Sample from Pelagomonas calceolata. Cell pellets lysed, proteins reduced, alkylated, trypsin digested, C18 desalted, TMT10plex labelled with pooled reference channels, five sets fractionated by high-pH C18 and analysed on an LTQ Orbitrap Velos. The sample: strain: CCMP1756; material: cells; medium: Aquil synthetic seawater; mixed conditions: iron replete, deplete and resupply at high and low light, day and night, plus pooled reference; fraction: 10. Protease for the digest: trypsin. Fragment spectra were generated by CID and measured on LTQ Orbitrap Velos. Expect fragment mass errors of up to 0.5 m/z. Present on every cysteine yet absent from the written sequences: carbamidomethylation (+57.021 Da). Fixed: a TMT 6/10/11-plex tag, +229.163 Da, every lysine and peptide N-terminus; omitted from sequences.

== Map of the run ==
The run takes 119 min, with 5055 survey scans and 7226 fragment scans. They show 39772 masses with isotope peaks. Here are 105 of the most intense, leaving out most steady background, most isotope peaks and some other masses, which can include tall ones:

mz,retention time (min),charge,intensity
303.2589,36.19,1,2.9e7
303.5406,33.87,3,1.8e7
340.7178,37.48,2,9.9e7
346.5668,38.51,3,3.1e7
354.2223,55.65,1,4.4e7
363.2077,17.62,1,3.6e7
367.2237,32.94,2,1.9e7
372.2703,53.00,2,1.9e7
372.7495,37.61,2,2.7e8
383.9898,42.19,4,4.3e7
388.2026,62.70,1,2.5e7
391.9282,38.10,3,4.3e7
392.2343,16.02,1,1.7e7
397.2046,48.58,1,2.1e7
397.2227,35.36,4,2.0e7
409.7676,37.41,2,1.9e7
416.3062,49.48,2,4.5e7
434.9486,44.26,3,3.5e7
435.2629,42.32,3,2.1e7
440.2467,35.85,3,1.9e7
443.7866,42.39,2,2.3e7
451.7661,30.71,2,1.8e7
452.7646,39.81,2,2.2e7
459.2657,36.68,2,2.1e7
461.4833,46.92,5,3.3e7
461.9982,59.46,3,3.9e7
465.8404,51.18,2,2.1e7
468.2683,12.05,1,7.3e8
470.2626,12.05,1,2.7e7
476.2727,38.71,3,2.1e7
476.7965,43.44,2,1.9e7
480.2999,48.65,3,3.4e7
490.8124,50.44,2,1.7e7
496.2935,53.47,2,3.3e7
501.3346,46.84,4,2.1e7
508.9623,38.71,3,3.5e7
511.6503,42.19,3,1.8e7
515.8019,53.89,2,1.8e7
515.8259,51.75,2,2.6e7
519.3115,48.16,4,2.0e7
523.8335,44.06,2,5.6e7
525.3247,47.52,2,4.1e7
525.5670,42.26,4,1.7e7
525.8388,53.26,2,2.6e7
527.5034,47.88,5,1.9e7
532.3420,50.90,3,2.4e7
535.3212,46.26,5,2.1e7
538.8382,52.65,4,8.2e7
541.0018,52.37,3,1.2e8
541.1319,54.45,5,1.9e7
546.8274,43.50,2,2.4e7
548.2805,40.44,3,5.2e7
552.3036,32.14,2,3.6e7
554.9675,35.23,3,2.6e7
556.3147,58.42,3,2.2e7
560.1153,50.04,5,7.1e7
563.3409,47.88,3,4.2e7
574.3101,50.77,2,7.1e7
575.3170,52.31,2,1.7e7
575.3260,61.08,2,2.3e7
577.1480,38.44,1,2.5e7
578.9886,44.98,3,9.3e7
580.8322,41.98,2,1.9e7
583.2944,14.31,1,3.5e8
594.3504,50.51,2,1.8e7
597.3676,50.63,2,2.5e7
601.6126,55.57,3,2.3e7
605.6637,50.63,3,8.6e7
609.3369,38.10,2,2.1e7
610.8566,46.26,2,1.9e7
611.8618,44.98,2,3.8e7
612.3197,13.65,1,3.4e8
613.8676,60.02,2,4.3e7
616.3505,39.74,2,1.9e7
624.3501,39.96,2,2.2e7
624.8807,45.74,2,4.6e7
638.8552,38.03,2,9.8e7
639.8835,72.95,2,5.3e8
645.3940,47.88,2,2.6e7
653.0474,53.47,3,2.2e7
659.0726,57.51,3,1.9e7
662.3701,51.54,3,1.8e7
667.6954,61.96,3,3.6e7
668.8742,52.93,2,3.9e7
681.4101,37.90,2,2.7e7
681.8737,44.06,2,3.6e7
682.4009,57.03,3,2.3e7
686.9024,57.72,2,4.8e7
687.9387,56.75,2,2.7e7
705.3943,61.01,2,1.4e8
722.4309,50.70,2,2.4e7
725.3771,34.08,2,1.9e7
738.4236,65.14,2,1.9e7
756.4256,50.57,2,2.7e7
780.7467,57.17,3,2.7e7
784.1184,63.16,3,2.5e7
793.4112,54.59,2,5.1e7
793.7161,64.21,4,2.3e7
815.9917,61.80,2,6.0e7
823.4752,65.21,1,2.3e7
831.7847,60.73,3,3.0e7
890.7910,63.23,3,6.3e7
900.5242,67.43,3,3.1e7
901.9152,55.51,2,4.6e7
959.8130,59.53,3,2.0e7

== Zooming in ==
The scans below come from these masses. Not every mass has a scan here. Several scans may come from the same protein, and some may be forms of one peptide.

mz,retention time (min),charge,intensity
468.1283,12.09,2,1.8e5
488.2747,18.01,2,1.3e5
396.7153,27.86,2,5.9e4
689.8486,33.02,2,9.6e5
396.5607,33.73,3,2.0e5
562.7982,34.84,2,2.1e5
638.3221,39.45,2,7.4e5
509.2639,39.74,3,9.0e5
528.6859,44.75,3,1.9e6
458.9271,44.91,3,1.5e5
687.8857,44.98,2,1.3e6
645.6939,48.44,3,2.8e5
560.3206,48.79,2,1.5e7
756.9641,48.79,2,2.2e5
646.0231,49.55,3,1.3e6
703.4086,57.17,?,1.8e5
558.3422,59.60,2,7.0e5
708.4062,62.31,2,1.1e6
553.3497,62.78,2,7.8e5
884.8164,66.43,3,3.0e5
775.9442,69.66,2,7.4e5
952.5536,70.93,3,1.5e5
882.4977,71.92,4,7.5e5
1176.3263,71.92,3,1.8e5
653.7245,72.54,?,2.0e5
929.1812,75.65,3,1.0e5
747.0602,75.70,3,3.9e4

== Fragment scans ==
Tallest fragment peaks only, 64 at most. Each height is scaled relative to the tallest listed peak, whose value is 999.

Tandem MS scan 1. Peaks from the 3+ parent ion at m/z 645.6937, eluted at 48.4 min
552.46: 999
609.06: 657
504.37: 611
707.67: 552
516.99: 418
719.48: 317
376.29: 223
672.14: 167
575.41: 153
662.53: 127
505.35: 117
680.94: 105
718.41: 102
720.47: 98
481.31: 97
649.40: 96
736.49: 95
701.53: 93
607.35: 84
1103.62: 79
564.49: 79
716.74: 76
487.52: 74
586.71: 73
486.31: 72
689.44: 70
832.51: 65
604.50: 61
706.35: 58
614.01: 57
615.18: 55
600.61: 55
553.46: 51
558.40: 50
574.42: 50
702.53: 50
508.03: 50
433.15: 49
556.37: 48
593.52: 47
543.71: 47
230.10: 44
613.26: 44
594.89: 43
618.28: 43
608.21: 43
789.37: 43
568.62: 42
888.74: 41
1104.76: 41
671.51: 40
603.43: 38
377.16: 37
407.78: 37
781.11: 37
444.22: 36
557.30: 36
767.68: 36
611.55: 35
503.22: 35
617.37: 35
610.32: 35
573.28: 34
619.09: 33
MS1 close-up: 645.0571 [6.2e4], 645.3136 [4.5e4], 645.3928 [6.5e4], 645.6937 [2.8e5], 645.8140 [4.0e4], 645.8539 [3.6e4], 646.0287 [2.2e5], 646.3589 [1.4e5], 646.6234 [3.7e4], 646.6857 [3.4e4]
Candidates, best first:
1) QGAYSPQAAIGSAQK | near certain, 99%
Protein: very-long-chain (3R)-3-hydroxyacyl-CoA dehydratase (PCAL00307_LOCUS17745, A0A7S4A3D5)
Ions assigned: 376.29: y1 | 377.16: y1 M+1 | 481.31: b7 2+ | 486.31: b3 | 504.37: y2 | 505.35: y2 M+1 | 516.99: b8 2+ | 558.40: y3-NH3 | 575.41: y3 | 609.06: b10 2+ | 649.40: b4 | 662.53: y4 | 672.14: b12-H2O 2+ | 680.94: b12 2+ | 701.53: y5-H2O | 707.67: b13-H2O 2+ | 718.41: b5-H2O | 719.48: y5 | 720.47: y5 M+1 | 736.49: b5 | 832.51: y6 | 1103.62: b9 | 1104.76: b9 M+1

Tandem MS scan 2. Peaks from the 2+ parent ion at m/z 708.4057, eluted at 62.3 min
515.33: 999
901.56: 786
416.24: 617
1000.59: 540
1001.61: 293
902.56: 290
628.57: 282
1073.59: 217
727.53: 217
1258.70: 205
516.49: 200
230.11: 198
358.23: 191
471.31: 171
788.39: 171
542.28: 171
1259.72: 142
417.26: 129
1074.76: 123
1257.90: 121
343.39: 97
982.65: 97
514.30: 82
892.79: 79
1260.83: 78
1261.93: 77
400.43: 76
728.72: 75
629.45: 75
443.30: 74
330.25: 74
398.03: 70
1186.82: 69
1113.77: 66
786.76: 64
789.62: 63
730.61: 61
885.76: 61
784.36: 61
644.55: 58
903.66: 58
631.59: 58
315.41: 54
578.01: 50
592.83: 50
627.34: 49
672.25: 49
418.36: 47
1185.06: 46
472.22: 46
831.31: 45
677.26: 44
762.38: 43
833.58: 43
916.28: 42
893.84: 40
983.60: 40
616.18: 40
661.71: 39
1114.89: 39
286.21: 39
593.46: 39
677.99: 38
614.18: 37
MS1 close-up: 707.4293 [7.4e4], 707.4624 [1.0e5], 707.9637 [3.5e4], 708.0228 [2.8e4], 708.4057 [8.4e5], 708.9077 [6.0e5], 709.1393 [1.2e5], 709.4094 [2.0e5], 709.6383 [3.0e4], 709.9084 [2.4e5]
Candidates, best first:
1) LGDLVGTDIAGR | near certain, 99%
Protein: Argininosuccinate lyase (PCAL00307_LOCUS9289, A0A7S4E734)
Ions assigned: 286.21: y3-NH3 | 315.41: a1 | 343.39: b1 | 400.43: b2 | 416.24: y4 | 417.26: y4 M+1 | 514.30: y5-NH3 | 515.33: b3 | 516.49: b3 M+1 | 628.57: b4 | 629.45: b4 M+1 | 727.53: b5 | 728.72: b5 M+1 | 784.36: b6 | 788.39: y8 | 901.56: y9 | 902.56: y9 M+1 | 982.65: b8-H2O | 983.60: b8-H2O M+1 | 1000.59: b8 | 1001.61: b8 M+1 | 1073.59: y11 | 1074.76: y11 M+1 | 1113.77: b9 | 1114.89: b9 M+1

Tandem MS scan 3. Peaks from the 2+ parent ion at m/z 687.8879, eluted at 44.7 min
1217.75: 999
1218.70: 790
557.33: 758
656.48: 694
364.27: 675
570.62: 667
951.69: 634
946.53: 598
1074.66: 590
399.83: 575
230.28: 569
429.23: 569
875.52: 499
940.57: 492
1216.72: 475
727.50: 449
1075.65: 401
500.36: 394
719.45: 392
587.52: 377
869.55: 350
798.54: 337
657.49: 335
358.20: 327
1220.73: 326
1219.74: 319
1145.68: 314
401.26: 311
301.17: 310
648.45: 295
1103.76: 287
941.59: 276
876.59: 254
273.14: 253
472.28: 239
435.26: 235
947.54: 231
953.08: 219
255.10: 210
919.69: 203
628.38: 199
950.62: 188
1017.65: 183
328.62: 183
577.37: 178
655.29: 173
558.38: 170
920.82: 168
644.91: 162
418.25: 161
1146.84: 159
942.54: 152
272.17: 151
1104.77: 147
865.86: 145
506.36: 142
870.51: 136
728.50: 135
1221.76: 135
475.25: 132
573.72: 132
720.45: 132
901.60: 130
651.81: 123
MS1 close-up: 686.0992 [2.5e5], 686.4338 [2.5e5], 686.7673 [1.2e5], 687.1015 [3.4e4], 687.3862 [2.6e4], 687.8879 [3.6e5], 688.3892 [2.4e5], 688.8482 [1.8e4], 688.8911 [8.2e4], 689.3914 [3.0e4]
Candidates, best first:
1) AGAAGVAAAAYPR | near certain, 99%
Protein: Uncharacterized protein (PECAL_3P26160, A0A8J2WXN3)
Ions assigned: 255.10: y2-NH3 | 272.17: y2 | 273.14: a1 | 301.17: b1 | 358.20: b2 | 401.26: a3 | 418.25: y3-NH3 | 429.23: b3 | 435.26: y3 | 472.28: a4 | 500.36: b4 | 506.36: y4 | 557.33: b5 | 558.38: b5 M+1 | 577.37: y5 | 648.45: y6 | 656.48: b6 | 657.49: b6 M+1 | 719.45: y7 | 720.45: y7 M+1 | 727.50: b7 | 728.50: b7 M+1 | 798.54: b8 | 869.55: b9 | 870.51: b9 M+1 | 875.52: y9 | 876.59: y9 M+1 | 940.57: b10 | 941.59: b10 M+1 | 946.53: y10 | 947.54: y10 M+1 | 1017.65: y11 | 1074.66: y12 | 1075.65: y12 M+1 | 1103.76: b11 | 1104.77: b11 M+1

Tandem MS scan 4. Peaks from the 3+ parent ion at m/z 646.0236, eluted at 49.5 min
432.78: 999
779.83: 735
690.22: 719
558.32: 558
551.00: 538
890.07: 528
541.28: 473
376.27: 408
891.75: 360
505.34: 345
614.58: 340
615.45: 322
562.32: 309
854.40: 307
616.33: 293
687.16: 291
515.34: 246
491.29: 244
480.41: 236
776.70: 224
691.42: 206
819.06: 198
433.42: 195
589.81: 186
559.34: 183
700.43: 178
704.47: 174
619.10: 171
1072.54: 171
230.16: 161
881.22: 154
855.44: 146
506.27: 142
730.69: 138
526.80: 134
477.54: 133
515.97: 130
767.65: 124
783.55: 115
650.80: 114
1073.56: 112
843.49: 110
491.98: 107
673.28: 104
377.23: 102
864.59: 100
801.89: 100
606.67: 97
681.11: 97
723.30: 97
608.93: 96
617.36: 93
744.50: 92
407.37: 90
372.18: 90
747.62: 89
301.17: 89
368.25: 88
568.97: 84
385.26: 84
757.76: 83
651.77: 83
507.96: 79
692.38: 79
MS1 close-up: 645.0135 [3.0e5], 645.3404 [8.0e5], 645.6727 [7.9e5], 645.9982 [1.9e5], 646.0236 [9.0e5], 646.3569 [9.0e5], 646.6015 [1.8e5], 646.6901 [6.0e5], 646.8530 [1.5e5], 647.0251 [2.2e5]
Candidates, best first:
1) LGEAGSVDAAEAQEK at M+3 | likely, 70%
Protein: Suppressor of forked domain-containing protein (PECAL_2P13040, A0A8J2WW79), if the peptide is right
Ions assigned: 376.27: y1 | 377.23: y1 M+1 | 505.34: y2 | 506.27: y2 M+1 | 515.34: b9 2+ | 551.00: b10 2+ | 650.80: b12 2+ | 704.47: y4 | 744.50: b6 | 767.65: y13 2+ | 779.83: b14 2+ | 843.49: b7

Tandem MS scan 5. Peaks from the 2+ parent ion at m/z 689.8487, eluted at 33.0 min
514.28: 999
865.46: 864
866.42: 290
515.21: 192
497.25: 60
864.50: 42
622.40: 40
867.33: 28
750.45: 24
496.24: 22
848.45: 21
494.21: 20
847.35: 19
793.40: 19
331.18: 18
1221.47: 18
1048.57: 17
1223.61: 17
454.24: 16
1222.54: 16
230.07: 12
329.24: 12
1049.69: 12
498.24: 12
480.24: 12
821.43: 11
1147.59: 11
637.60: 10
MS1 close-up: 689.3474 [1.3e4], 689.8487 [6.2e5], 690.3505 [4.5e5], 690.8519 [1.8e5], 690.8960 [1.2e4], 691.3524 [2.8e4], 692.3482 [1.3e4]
Candidates, best first:
1) TYQQDPANGR | near certain, 99%
Protein: Delta-aminolevulinic acid dehydratase (PECAL_6P12020, A0A8J2X3H6)
Ions assigned: 494.21: b2 | 496.24: y5-H2O | 497.25: y5-NH3 | 498.24: y5-NH3 M+1 | 514.28: y5 | 515.21: y5 M+1 | 622.40: b3 | 750.45: b4 | 848.45: b5-NH3 | 865.46: b5 | 866.42: b5 M+1 | 1147.59: b8

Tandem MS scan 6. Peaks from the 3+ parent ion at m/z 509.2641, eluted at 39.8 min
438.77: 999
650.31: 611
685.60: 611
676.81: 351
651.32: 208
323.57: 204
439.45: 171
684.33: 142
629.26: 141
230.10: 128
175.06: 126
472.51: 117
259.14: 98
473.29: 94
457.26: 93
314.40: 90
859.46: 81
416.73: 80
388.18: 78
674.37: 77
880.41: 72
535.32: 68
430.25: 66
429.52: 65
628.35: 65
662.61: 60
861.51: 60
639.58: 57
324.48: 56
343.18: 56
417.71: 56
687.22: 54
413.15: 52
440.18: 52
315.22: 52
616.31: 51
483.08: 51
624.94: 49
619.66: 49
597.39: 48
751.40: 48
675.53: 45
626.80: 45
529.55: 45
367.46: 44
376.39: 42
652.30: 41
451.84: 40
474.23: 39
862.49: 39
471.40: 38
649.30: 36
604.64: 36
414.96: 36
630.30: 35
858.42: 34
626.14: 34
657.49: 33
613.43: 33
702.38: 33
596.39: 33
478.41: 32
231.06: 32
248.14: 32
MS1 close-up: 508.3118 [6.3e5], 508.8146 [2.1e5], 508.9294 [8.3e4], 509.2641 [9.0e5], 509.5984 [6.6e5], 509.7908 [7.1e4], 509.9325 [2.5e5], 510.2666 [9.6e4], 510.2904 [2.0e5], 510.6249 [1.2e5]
Candidates, best first:
1) ASFDTEESVRR | near certain, 99%
Protein: Transaldolase (PECAL_1P19040, A0A8J2S7B9)
Ions assigned: 175.06: y1 | 259.14: y4 2+ or y6 3+ | 323.57: y5 2+ | 430.25: y3 | 438.77: y7 2+ | 535.32: b3 | 613.43: y10 2+ | 650.31: b4 | 651.32: b4 M+1 | 676.81: b10 2+ | 751.40: b5 | 859.46: y7-NH3 | 880.41: b6

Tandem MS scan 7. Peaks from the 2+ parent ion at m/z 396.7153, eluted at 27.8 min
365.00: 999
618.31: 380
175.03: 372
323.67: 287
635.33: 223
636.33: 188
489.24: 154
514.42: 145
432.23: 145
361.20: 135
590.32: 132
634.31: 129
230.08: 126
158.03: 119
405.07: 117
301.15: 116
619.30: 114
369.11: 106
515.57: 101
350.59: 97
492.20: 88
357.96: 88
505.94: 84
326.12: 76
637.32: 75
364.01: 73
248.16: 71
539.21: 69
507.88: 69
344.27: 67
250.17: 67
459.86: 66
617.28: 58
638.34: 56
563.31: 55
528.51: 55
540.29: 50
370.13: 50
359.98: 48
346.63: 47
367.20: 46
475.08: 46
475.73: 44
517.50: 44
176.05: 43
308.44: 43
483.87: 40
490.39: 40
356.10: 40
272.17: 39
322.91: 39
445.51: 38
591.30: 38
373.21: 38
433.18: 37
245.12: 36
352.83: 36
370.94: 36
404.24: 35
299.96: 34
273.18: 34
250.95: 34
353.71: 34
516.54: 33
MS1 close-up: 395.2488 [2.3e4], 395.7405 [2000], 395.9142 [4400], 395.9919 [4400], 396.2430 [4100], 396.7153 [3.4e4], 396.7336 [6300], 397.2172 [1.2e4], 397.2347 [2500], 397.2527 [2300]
Candidates, best first: no confident match

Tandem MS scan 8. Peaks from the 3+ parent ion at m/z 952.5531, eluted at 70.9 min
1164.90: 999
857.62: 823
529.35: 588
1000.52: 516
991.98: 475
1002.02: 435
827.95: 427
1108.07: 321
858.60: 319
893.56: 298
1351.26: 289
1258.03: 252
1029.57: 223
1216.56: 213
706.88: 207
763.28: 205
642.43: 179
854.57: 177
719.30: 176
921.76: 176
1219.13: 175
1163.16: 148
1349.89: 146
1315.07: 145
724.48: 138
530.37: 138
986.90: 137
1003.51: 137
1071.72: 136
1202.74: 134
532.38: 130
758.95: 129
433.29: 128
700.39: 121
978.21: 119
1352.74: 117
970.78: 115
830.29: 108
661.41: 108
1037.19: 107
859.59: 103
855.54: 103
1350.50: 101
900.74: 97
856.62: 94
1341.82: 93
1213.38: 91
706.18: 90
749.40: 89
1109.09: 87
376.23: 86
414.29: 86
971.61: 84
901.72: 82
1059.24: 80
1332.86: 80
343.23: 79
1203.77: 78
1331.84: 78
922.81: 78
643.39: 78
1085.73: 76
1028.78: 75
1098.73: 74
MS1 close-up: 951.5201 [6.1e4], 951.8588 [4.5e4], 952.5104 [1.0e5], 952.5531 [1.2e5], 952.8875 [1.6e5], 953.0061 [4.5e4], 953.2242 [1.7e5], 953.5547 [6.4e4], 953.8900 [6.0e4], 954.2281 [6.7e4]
Candidates, best first:
1) LADLPDEAKIEMTLPVEVGK | near certain, 99%
Protein: EF-hand domain-containing protein (PCAL00307_LOCUS4892, A0A7S3ZPK7)
Ions assigned: 343.23: b1 | 376.23: y1 | 414.29: b2 | 433.29: y2 | 529.35: b3 | 530.37: b3 M+1 | 532.38: y3 | 642.43: b4 | 661.41: y4 | 763.28: b10 2+ | 827.95: b11 2+ | 854.57: b6 | 855.54: b6 M+1 | 857.62: y6 | 858.60: y6 M+1 | 970.78: y7 | 971.61: y7 M+1 | 1000.52: b14 2+ | 1002.02: y14 2+ | 1059.24: y15 2+ | 1071.72: y8 | 1108.07: y16 2+ | 1202.74: y9 | 1203.77: y9 M+1 | 1331.84: y10 | 1332.86: y10 M+1

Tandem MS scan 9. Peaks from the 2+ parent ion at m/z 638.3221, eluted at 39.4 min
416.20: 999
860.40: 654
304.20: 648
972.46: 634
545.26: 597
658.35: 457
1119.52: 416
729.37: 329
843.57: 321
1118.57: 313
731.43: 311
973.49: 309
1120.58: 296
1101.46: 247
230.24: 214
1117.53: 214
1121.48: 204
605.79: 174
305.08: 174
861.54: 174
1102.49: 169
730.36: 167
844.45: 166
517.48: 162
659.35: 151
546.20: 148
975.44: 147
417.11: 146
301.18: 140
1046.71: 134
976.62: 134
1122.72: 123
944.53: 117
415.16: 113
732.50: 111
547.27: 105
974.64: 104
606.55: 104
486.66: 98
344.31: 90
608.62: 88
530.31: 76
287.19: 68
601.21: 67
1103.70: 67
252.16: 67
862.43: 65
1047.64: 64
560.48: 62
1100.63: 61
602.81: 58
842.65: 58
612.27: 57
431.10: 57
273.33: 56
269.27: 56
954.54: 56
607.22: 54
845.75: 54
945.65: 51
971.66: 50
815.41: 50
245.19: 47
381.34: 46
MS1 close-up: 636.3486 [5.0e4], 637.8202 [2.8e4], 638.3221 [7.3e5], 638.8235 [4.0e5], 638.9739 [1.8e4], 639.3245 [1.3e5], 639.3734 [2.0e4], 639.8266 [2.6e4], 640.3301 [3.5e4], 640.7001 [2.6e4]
Candidates, best first:
1) ADEIANEER | near certain, 99%
Protein: Uncharacterized protein (PECAL_5P19970, A0A8J2SVY0)
Ions assigned: 273.33: a1 | 287.19: y2-NH3 | 301.18: b1 | 304.20: y2 | 415.16: y3-H2O | 416.20: b2 | 417.11: b2 M+1 | 530.31: y4-NH3 | 545.26: b3 | 546.20: b3 M+1 | 547.27: y4 | 601.21: y5-NH3 | 658.35: b4 | 659.35: b4 M+1 | 729.37: b5 | 730.36: b5 M+1 | 731.43: y6 | 732.50: y6 M+1 | 815.41: a6 | 843.57: b6 | 844.45: b6 M+1 | 860.40: y7 | 861.54: y7 M+1 | 954.54: b7-H2O | 972.46: b7 | 973.49: b7 M+1 | 975.44: y8 | 1101.46: b8 | 1102.49: b8 M+1

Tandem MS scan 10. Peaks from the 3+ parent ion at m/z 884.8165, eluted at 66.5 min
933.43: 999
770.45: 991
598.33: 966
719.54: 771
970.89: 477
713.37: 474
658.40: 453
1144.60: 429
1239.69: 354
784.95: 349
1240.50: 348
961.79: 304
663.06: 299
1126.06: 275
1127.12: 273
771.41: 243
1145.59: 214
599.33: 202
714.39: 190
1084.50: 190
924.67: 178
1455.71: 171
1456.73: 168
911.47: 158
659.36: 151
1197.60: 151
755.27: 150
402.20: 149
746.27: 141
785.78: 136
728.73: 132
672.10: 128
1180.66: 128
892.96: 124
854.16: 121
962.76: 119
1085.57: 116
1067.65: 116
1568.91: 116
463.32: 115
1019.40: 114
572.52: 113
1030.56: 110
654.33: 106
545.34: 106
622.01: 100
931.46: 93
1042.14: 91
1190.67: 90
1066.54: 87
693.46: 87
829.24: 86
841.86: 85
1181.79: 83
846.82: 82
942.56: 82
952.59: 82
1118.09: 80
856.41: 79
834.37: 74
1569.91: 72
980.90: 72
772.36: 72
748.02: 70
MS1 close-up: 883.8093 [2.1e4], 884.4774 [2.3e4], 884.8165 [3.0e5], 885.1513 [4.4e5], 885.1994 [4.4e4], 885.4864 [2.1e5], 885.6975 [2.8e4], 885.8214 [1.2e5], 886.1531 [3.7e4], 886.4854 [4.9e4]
Candidates, best first:
1) SLDLPTSSNPTLLNTVGDPVQVR | near certain, 99%
Protein: AAA+ ATPase domain-containing protein (PECAL_3P14390, A0A8J2SJ49)
Ions assigned: 402.20: y3 | 545.34: b3 | 598.33: y5 | 658.40: b4 | 659.36: b4 M+1 | 663.06: b11-H2O 2+ | 672.10: b11 2+ | 713.37: y6 | 714.39: y6 M+1 | 719.54: b12-H2O 2+ | 728.73: b12 2+ | 755.27: y14 2+ or b5 | 770.45: y7 | 771.41: y7 M+1 | 784.95: b13 2+ | 841.86: b14 2+ | 856.41: b6 | 892.96: b15 2+ | 952.59: y9-H2O | 961.79: b17-H2O 2+ | 970.89: b17 2+ | 1030.56: b8 | 1066.54: y10-H2O | 1084.50: y10 | 1085.57: y10 M+1 | 1126.06: b20 2+ | 1144.60: b9 | 1145.59: b9 M+1 | 1180.66: y11-NH3 | 1181.79: y11-NH3 M+1 | 1197.60: y11 | 1239.69: b22 2+ | 1455.71: b12 | 1456.73: b12 M+1 | 1568.91: b13 | 1569.91: b13 M+1

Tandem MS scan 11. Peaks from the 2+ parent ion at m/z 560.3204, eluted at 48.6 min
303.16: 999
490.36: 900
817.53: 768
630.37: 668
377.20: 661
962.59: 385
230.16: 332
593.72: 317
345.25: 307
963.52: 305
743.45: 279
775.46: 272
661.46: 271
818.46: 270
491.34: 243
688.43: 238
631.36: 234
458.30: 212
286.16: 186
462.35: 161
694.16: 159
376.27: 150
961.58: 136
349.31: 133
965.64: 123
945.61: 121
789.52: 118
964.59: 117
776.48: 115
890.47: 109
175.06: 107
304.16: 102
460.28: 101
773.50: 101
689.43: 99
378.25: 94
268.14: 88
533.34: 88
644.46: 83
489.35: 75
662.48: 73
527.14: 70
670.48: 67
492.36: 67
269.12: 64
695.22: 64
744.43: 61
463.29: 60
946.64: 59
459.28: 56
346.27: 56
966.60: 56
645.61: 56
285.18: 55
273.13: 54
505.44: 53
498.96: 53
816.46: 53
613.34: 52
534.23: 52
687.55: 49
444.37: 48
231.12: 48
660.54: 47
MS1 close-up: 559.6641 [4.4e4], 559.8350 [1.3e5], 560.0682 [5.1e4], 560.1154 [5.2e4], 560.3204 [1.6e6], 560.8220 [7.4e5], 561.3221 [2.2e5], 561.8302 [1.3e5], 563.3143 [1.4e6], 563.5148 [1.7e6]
Candidates, best first:
1) FIPTEQR | very likely, 90%
Protein: Peroxisomal membrane protein MPV17 (PECAL_5P10660, A0A8J2ST67)
Ions assigned: 175.06: y1 | 285.18: y2-H2O | 286.16: y2-NH3 | 303.16: y2 | 349.31: a1 | 377.20: b1 | 378.25: b1 M+1 | 462.35: a2 | 490.36: b2 | 491.34: b2 M+1 | 533.34: y4 | 613.34: y5-NH3 | 630.37: y5 | 631.36: y5 M+1 | 660.54: a4 | 670.48: b4-H2O | 688.43: b4 | 689.43: b4 M+1 | 743.45: y6 | 744.43: y6 M+1 | 789.52: a5 | 817.53: b5 | 818.46: b5 M+1 | 945.61: b6 | 946.64: b6 M+1

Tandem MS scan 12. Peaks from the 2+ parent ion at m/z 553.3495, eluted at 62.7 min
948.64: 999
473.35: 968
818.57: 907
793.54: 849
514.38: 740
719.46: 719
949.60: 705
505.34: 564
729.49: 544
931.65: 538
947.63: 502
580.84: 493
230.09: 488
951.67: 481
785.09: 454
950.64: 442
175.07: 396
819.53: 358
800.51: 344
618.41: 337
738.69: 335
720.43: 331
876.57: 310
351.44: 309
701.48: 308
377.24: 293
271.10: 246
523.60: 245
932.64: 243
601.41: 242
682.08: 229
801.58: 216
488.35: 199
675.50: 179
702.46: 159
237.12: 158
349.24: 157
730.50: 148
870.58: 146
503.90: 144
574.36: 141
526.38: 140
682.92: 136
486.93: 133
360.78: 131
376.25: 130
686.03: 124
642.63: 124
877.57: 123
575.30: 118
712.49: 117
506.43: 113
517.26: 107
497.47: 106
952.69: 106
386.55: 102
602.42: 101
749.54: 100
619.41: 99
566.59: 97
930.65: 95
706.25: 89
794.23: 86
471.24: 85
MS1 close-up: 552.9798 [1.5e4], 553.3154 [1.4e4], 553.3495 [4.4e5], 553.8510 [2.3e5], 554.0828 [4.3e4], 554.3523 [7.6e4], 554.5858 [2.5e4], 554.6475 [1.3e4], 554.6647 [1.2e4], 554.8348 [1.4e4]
Candidates, best first:
1) FQLTVLR | near certain, 99%
Protein: Suppressor of forked domain-containing protein (PECAL_2P31230, A0A8J2SLJ5)
Ions assigned: 175.07: y1 | 349.24: a1 | 377.24: b1 | 488.35: y4 or b2-NH3 | 505.34: b2 | 506.43: b2 M+1 | 601.41: y5 or b3-NH3 | 618.41: b3 | 619.41: b3 M+1 | 701.48: b4-H2O | 712.49: y6-NH3 | 719.46: b4 | 720.43: b4 M+1 | 729.49: y6 | 730.50: y6 M+1 | 800.51: b5-H2O | 801.58: b5-H2O M+1 | 818.57: b5 | 819.53: b5 M+1 | 931.65: b6 | 932.64: b6 M+1

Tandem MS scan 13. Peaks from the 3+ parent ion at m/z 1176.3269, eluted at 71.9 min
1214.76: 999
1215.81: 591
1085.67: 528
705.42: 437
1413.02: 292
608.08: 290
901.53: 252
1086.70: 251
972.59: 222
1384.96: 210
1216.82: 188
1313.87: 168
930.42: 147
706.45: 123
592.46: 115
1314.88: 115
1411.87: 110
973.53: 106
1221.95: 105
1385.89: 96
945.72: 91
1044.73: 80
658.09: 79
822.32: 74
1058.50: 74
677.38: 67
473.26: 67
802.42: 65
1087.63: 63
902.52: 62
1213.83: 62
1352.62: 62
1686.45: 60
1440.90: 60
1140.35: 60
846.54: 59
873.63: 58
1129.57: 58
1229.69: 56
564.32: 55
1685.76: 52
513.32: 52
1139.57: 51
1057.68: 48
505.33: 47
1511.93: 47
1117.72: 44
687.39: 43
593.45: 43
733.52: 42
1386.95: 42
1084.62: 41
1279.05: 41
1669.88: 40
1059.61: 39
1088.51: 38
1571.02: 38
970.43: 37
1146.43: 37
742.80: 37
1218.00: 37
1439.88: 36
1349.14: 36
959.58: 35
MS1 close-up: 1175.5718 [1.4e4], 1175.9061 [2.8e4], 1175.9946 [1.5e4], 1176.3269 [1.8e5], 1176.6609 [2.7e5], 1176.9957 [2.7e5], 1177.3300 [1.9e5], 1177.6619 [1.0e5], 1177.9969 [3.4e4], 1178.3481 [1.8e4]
Candidates, best first:
1) AFGSLPVALAPWGGDAGCSVAVPGDVLKK | near certain, 99%
Protein: Uncharacterized protein (PECAL_3P26160, A0A8J2WXN3)
Ions assigned: 505.33: b3 | 564.32: a4 | 592.46: b4 | 593.45: b4 M+1 | 608.08: y7 2+ | 687.39: b5-H2O | 705.42: b5 | 706.45: b5 M+1 | 733.52: y2 | 802.42: b6 | 846.54: y3 | 901.53: b7 | 902.52: b7 M+1 | 930.42: y14 2+ | 945.72: y4 | 972.59: b8 | 973.53: b8 M+1 | 1044.73: y17 2+ | 1057.68: a9 | 1085.67: b9 | 1086.70: b9 M+1 | 1117.72: y6 | 1214.76: y7 | 1215.81: y7 M+1 | 1221.95: y20 2+ | 1313.87: y8 | 1314.88: y8 M+1 | 1384.96: y9 | 1385.89: y9 M+1 | 1411.87: y24 2+ or a12 | 1439.88: b12 | 1511.93: y26 2+ | 1571.02: y11

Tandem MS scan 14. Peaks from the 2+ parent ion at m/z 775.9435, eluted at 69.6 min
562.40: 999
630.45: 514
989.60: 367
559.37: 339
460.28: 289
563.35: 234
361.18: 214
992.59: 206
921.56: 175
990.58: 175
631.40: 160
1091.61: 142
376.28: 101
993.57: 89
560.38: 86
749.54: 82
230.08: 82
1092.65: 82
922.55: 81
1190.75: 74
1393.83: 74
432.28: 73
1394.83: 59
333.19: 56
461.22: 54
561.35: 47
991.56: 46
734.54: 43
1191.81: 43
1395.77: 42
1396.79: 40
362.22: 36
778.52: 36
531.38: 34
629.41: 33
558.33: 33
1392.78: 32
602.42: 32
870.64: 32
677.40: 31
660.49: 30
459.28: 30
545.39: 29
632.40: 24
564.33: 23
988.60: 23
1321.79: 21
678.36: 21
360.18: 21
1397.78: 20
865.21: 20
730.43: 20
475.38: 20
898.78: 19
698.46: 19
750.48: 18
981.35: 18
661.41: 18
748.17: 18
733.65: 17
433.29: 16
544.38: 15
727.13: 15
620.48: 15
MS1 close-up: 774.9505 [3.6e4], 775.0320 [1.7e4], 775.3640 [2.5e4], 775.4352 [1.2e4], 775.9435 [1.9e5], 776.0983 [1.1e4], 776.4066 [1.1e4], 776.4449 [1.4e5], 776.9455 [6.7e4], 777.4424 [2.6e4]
Candidates, best first:
1) MVVAFPDWK | near certain, 98%
Protein: EF-hand domain-containing protein (PCAL00307_LOCUS4892, A0A7S3ZPK7)
Ions assigned: 333.19: a1 | 361.18: b1 | 362.22: b1 M+1 | 376.28: y1 | 432.28: a2 | 460.28: b2 | 461.22: b2 M+1 | 531.38: a3 | 544.38: y2-H2O | 545.39: y2-NH3 | 559.37: b3 | 560.38: b3 M+1 | 562.40: y2 | 563.35: y2 M+1 | 602.42: a4 | 630.45: b4 | 631.40: b4 M+1 | 660.49: y3-NH3 | 677.40: y3 | 749.54: a5 | 921.56: y5 | 922.55: y5 M+1 | 989.60: b7 | 990.58: b7 M+1 | 992.59: y6 | 993.57: y6 M+1 | 1091.61: y7 | 1092.65: y7 M+1 | 1190.75: y8 | 1191.81: y8 M+1

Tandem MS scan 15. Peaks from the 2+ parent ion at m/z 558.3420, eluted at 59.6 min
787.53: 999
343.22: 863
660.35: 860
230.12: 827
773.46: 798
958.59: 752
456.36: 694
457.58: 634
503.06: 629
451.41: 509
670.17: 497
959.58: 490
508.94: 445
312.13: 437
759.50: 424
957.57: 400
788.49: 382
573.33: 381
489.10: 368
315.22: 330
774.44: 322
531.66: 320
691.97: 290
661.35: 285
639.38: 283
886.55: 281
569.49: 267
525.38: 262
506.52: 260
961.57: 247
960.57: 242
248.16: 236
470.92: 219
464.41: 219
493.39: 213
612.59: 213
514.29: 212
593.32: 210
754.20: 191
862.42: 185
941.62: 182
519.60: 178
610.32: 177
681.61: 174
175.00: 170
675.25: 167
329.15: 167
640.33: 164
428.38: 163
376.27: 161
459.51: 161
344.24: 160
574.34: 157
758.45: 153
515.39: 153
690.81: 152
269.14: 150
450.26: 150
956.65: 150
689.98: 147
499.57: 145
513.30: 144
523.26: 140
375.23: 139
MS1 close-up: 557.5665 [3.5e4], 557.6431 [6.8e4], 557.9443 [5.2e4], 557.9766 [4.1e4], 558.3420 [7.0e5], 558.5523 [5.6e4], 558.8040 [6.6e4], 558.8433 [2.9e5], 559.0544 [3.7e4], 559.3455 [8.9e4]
Candidates, best first:
1) LISPFPGR | near certain, 98%
Protein: Transaldolase (PECAL_1P19040, A0A8J2S7B9)
Ions assigned: 175.00: y1 | 315.22: a1 | 329.15: y3 | 343.22: b1 | 428.38: a2 | 456.36: b2 | 525.38: b3-H2O | 573.33: y5 | 574.34: y5 M+1 | 660.35: y6 | 661.35: y6 M+1 | 773.46: y7 | 774.44: y7 M+1 | 787.53: b5 | 788.49: b5 M+1 | 941.62: b7

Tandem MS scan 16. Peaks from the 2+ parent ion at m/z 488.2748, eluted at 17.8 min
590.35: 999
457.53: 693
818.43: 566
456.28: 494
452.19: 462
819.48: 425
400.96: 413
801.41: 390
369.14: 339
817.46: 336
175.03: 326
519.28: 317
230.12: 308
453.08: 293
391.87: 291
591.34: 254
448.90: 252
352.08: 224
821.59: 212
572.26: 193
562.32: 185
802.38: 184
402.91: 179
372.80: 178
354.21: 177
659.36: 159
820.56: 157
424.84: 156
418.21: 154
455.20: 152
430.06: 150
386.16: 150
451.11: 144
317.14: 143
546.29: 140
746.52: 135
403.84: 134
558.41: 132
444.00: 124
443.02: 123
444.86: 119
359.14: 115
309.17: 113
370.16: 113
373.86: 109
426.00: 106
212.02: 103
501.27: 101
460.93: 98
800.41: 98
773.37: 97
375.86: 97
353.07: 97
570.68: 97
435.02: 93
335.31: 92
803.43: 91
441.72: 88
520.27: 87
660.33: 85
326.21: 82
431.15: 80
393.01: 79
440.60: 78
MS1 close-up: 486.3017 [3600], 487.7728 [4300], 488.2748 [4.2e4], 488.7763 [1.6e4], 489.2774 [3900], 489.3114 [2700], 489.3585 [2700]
Candidates, best first:
1) STTAPNR | very likely, 95%
Protein: very-long-chain (3R)-3-hydroxyacyl-CoA dehydratase (PCAL00307_LOCUS17745, A0A7S4A3D5)
Ions assigned: 175.03: y1 | 317.14: b1 | 369.14: y3-NH3 | 370.16: y3-NH3 M+1 | 386.16: y3 | 418.21: b2 | 501.27: b3-H2O | 519.28: b3 | 520.27: b3 M+1 | 558.41: y5 | 572.26: b4-H2O | 590.35: b4 | 591.34: b4 M+1 | 659.36: y6 | 660.33: y6 M+1 | 801.41: b6 | 802.38: b6 M+1

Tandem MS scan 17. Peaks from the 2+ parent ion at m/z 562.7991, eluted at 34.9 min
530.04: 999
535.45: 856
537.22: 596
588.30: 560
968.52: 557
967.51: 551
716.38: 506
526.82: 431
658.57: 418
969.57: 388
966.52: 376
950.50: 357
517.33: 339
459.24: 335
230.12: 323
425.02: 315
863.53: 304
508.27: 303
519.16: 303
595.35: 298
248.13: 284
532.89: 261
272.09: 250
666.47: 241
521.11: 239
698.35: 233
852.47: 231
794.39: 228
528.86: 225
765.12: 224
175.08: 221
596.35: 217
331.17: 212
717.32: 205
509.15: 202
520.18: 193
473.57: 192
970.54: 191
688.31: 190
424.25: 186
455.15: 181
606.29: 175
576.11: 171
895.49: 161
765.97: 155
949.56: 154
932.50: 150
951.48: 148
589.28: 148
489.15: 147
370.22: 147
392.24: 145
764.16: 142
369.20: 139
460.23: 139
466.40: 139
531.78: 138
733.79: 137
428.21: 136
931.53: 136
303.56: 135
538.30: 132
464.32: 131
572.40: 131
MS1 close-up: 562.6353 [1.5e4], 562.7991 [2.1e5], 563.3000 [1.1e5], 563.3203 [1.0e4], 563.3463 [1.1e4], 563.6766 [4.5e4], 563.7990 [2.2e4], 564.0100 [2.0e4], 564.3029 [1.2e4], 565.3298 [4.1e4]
Candidates, best first:
1) TQEQFSR | very likely, 90%
Protein: AAA+ ATPase domain-containing protein (PECAL_3P14390, A0A8J2SJ49)
Ions assigned: 175.08: y1 | 331.17: b1 | 392.24: y3-NH3 | 459.24: b2 | 460.23: b2 M+1 | 537.22: y4 | 538.30: y4 M+1 | 588.30: b3 | 589.28: b3 M+1 | 666.47: y5 | 698.35: b4-H2O | 716.38: b4 | 717.32: b4 M+1 | 794.39: y6 | 863.53: b5 | 932.50: b6-H2O | 950.50: b6 | 951.48: b6 M+1

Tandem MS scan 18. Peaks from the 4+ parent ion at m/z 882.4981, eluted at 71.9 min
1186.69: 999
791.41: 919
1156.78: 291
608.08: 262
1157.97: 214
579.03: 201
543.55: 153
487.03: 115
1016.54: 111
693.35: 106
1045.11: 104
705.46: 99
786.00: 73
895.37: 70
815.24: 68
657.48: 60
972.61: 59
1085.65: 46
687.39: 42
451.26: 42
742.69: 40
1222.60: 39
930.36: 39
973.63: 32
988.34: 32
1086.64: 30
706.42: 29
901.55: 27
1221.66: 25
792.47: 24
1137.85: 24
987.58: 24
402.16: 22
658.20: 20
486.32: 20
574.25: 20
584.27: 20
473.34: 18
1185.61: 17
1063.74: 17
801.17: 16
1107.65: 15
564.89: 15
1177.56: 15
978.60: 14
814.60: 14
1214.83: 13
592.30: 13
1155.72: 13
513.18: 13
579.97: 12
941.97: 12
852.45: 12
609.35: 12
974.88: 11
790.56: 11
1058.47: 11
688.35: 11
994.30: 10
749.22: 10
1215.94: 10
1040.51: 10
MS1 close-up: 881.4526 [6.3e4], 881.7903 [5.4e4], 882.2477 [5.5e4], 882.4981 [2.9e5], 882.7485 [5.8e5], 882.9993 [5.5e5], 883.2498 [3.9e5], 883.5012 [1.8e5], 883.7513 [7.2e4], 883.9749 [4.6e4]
Same neutral mass as scan 13, in a different charge state and at about the same time. Shared peaks include that scan's b5, b7, b8, b9, y7 2+, y14 2+ and y20 2+.
Candidates, best first:
1) AFGSLPVALAPWGGDAGCSVAVPGDVLKK | near certain, 99%
Protein: Uncharacterized protein (PECAL_3P26160, A0A8J2WXN3)
Ions assigned: 487.03: b8 2+ | 543.55: b9 2+ | 579.03: b10 2+ | 608.08: y7 2+ | 657.48: y8 2+ | 687.39: b5-H2O | 688.35: b5-H2O M+1 | 693.35: y9 2+ | 705.46: b5 | 706.42: b5 M+1 | 742.69: y10 2+ | 786.00: y11 2+ | 791.41: y19 3+ | 901.55: b7 | 930.36: y14 2+ | 972.61: b8 | 973.63: b8 M+1 | 987.58: y15 2+ | 1016.54: y16 2+ | 1085.65: b9 | 1086.64: b9 M+1 | 1137.85: y18 2+ | 1156.78: b10 | 1157.97: b10 M+1 | 1221.66: y20 2+

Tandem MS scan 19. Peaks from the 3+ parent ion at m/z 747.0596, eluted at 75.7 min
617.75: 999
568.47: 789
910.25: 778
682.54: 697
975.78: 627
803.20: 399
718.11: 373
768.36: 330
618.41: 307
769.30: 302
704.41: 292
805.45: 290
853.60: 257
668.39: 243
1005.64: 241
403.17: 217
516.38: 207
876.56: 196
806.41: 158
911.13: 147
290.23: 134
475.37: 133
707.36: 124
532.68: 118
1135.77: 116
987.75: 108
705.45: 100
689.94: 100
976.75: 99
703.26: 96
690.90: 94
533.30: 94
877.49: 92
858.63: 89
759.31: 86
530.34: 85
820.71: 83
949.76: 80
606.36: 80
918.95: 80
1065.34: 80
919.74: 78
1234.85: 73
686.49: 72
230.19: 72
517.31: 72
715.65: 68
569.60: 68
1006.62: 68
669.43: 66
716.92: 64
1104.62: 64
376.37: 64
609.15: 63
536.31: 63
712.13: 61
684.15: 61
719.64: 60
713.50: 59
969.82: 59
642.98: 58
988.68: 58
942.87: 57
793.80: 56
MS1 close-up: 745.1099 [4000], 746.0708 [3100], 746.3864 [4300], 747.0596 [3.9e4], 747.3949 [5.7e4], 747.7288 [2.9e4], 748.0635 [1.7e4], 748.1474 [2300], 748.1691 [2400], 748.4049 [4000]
Candidates, best first:
1) AASFTLEDAVEATSTILDR | near certain, 99%
Protein: Carrier domain-containing protein (PCAL00307_LOCUS7884, A0A7S3ZSP0)
Ions assigned: 290.23: y2 | 403.17: y3 | 475.37: b7 2+ | 516.38: y4 | 517.31: y4 M+1 | 568.47: b9 2+ | 606.36: b4 | 617.75: b10 2+ | 682.54: b11 2+ | 686.49: y6-H2O | 704.41: y6 | 705.45: y6 M+1 | 707.36: b5 | 718.11: b12 2+ | 768.36: b13 2+ | 803.20: b14-H2O 2+ | 805.45: y7 | 806.41: y7 M+1 | 820.71: b6 | 853.60: b15-H2O 2+ | 858.63: y8-H2O | 876.56: y8 | 877.49: y8 M+1 | 910.25: b16-H2O 2+ | 918.95: b16 2+ | 949.76: b7 | 975.78: b17 2+ | 1005.64: y9 | 1006.62: y9 M+1 | 1104.62: y10 | 1135.77: b9 | 1234.85: b10

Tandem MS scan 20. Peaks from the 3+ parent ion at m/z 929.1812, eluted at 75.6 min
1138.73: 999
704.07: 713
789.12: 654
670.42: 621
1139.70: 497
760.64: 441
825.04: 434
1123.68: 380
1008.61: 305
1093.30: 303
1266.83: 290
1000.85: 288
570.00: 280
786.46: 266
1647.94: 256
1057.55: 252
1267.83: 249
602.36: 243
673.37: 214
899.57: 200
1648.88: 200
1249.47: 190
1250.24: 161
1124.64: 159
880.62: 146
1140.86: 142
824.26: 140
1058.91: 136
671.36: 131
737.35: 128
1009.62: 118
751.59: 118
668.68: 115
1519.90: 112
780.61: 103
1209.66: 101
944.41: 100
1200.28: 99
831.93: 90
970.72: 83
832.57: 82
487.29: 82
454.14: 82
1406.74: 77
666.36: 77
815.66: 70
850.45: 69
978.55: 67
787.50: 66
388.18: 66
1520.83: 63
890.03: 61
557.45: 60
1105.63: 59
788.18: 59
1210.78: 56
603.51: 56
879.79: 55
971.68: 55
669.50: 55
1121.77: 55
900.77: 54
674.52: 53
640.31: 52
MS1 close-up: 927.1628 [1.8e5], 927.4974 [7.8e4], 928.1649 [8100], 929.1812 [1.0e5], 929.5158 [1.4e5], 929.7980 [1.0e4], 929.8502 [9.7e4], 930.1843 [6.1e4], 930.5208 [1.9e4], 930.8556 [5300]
Candidates, best first:
1) TPELPLQDPDALGAPAAIIADVVNR | near certain, 99%
Protein: DUF4455 domain-containing protein (PECAL_1P23020, A0A8J2WRK2)
Ions assigned: 388.18: y3 | 487.29: y4 | 557.45: b3 | 570.00: y11 2+ | 602.36: y5 | 603.51: y5 M+1 | 670.42: b4 | 671.36: b4 M+1 | 673.37: y6 | 674.52: y6 M+1 | 704.07: b11 2+ | 751.59: b12-H2O 2+ | 760.64: b12 2+ | 786.46: y7 | 787.50: y7 M+1 | 789.12: b13 2+ | 815.66: b14-H2O 2+ | 831.93: y17 2+ | 880.62: b6 or y18-H2O 2+ | 899.57: y8 | 944.41: b17 2+ or y19-H2O 2+ | 970.72: y9 | 971.68: y9 M+1 | 1000.85: b18 2+ | 1008.61: b7 | 1009.62: b7 M+1 | 1057.55: b19 2+ | 1058.91: y21 2+ | 1105.63: b8-H2O | 1121.77: y11-NH3 | 1123.68: b8 | 1124.64: b8 M+1 | 1138.73: y11 | 1139.70: y11 M+1 | 1209.66: y12 | 1210.78: y12 M+1 | 1249.47: b23 2+ | 1266.83: y13 | 1267.83: y13 M+1 | 1406.74: b11 | 1519.90: b12 | 1520.83: b12 M+1 | 1647.94: b14 | 1648.88: b14 M+1

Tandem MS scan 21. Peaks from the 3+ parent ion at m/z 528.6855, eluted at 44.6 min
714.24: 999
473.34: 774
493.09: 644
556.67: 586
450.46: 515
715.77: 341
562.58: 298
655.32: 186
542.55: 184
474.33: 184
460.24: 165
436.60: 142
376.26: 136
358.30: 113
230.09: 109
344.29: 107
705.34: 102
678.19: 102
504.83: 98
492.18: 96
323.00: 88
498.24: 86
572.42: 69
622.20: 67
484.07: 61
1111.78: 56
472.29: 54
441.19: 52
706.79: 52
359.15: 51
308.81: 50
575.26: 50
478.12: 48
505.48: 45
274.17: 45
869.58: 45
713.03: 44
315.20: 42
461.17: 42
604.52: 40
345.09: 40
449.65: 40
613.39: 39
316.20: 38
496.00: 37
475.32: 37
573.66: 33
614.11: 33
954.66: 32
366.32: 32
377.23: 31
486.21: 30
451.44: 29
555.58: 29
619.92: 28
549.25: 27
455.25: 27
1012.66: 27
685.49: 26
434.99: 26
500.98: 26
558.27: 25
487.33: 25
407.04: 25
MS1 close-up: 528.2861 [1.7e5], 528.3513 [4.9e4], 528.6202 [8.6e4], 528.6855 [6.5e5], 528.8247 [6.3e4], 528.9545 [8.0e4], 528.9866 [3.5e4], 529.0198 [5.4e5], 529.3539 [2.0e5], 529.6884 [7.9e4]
Candidates, best first:
1) GKAPSLVPK | near certain, 99%
Protein: Uncharacterized protein (PECAL_5P15240, A0A8J2SU26)
Ions assigned: 323.00: b2 2+ | 358.30: y1-H2O or b3 2+ | 376.26: y1 | 377.23: y1 M+1 | 450.46: b5 2+ | 473.34: y2 | 474.33: y2 M+1 | 498.24: b6-H2O 2+ or b6-NH3 2+ | 556.67: b7 2+ | 572.42: y3 | 685.49: y4 | 715.77: b3 | 869.58: y6 | 1012.66: b6 | 1111.78: b7

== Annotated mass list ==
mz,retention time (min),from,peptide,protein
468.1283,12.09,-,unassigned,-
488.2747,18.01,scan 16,STTAPNR,very-long-chain (3R)-3-hydroxyacyl-CoA dehydratase (A0A7S4A3D5)
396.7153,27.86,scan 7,unassigned,-
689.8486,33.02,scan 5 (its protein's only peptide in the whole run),TYQQDPANGR,Delta-aminolevulinic acid dehydratase (A0A8J2X3H6) (rests on one peptide)
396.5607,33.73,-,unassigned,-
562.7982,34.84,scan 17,TQEQFSR,AAA+ ATPase domain-containing protein (A0A8J2SJ49)
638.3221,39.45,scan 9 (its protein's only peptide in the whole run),ADEIANEER,Uncharacterized protein (A0A8J2SVY0) (rests on one peptide)
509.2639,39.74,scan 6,ASFDTEESVRR,Transaldolase (A0A8J2S7B9)
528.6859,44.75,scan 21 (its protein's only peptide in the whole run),GKAPSLVPK,Uncharacterized protein (A0A8J2SU26) (rests on one peptide)
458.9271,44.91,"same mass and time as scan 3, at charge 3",AGAAGVAAAAYPR,Uncharacterized protein (A0A8J2WXN3)
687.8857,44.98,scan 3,AGAAGVAAAAYPR,Uncharacterized protein (A0A8J2WXN3)
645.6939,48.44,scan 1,QGAYSPQAAIGSAQK,very-long-chain (3R)-3-hydroxyacyl-CoA dehydratase (A0A7S4A3D5)
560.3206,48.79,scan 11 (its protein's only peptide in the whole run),FIPTEQR,Peroxisomal membrane protein MPV17 (A0A8J2ST67) (rests on one peptide)
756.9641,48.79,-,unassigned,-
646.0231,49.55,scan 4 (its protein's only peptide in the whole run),LGEAGSVDAAEAQEK at M+3 (uncertain),"Suppressor of forked domain-containing protein (A0A8J2WW79), if the peptide is right (rests on one peptide)"
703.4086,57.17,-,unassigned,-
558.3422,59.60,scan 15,LISPFPGR,Transaldolase (A0A8J2S7B9)
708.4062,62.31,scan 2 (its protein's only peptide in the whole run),LGDLVGTDIAGR,Argininosuccinate lyase (A0A7S4E734) (rests on one peptide)
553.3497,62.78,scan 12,FQLTVLR,Suppressor of forked domain-containing protein (A0A8J2SLJ5)
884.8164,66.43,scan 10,SLDLPTSSNPTLLNTVGDPVQVR,AAA+ ATPase domain-containing protein (A0A8J2SJ49)
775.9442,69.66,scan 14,MVVAFPDWK,EF-hand domain-containing protein (A0A7S3ZPK7)
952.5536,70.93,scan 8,LADLPDEAKIEMTLPVEVGK,EF-hand domain-containing protein (A0A7S3ZPK7)
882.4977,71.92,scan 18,AFGSLPVALAPWGGDAGCSVAVPGDVLKK,Uncharacterized protein (A0A8J2WXN3)
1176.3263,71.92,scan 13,AFGSLPVALAPWGGDAGCSVAVPGDVLKK,Uncharacterized protein (A0A8J2WXN3)
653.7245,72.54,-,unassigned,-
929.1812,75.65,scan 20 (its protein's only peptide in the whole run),TPELPLQDPDALGAPAAIIADVVNR,DUF4455 domain-containing protein (A0A8J2WRK2) (rests on one peptide)
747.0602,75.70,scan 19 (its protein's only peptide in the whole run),AASFTLEDAVEATSTILDR,Carrier domain-containing protein (A0A7S3ZSP0) (rests on one peptide)

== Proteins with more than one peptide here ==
- Scans 1 and 16: 2 peptides of very-long-chain (3R)-3-hydroxyacyl-CoA dehydratase (PCAL00307_LOCUS17745, A0A7S4A3D5). These scans cover residues 221-227 and 268-282 of its 765 residues.
- Scans 3, 13 and 18: 2 peptides of Uncharacterized protein (PECAL_3P26160, A0A8J2WXN3). These scans cover residues 103-131 and 292-304 of its 504 residues.
- Scans 6 and 15: 2 peptides of Transaldolase (PECAL_1P19040, A0A8J2S7B9). These scans cover residues 135-145 and 208-215 of its 368 residues.
- Scans 8 and 14: 2 peptides of EF-hand domain-containing protein (PCAL00307_LOCUS4892, A0A7S3ZPK7). These scans cover residues 68-76 and 118-137 of its 268 residues.
- Scans 10 and 17: 2 peptides of AAA+ ATPase domain-containing protein (PECAL_3P14390, A0A8J2SJ49). These scans cover residues 54-60 and 2943-2965 of its 4049 residues.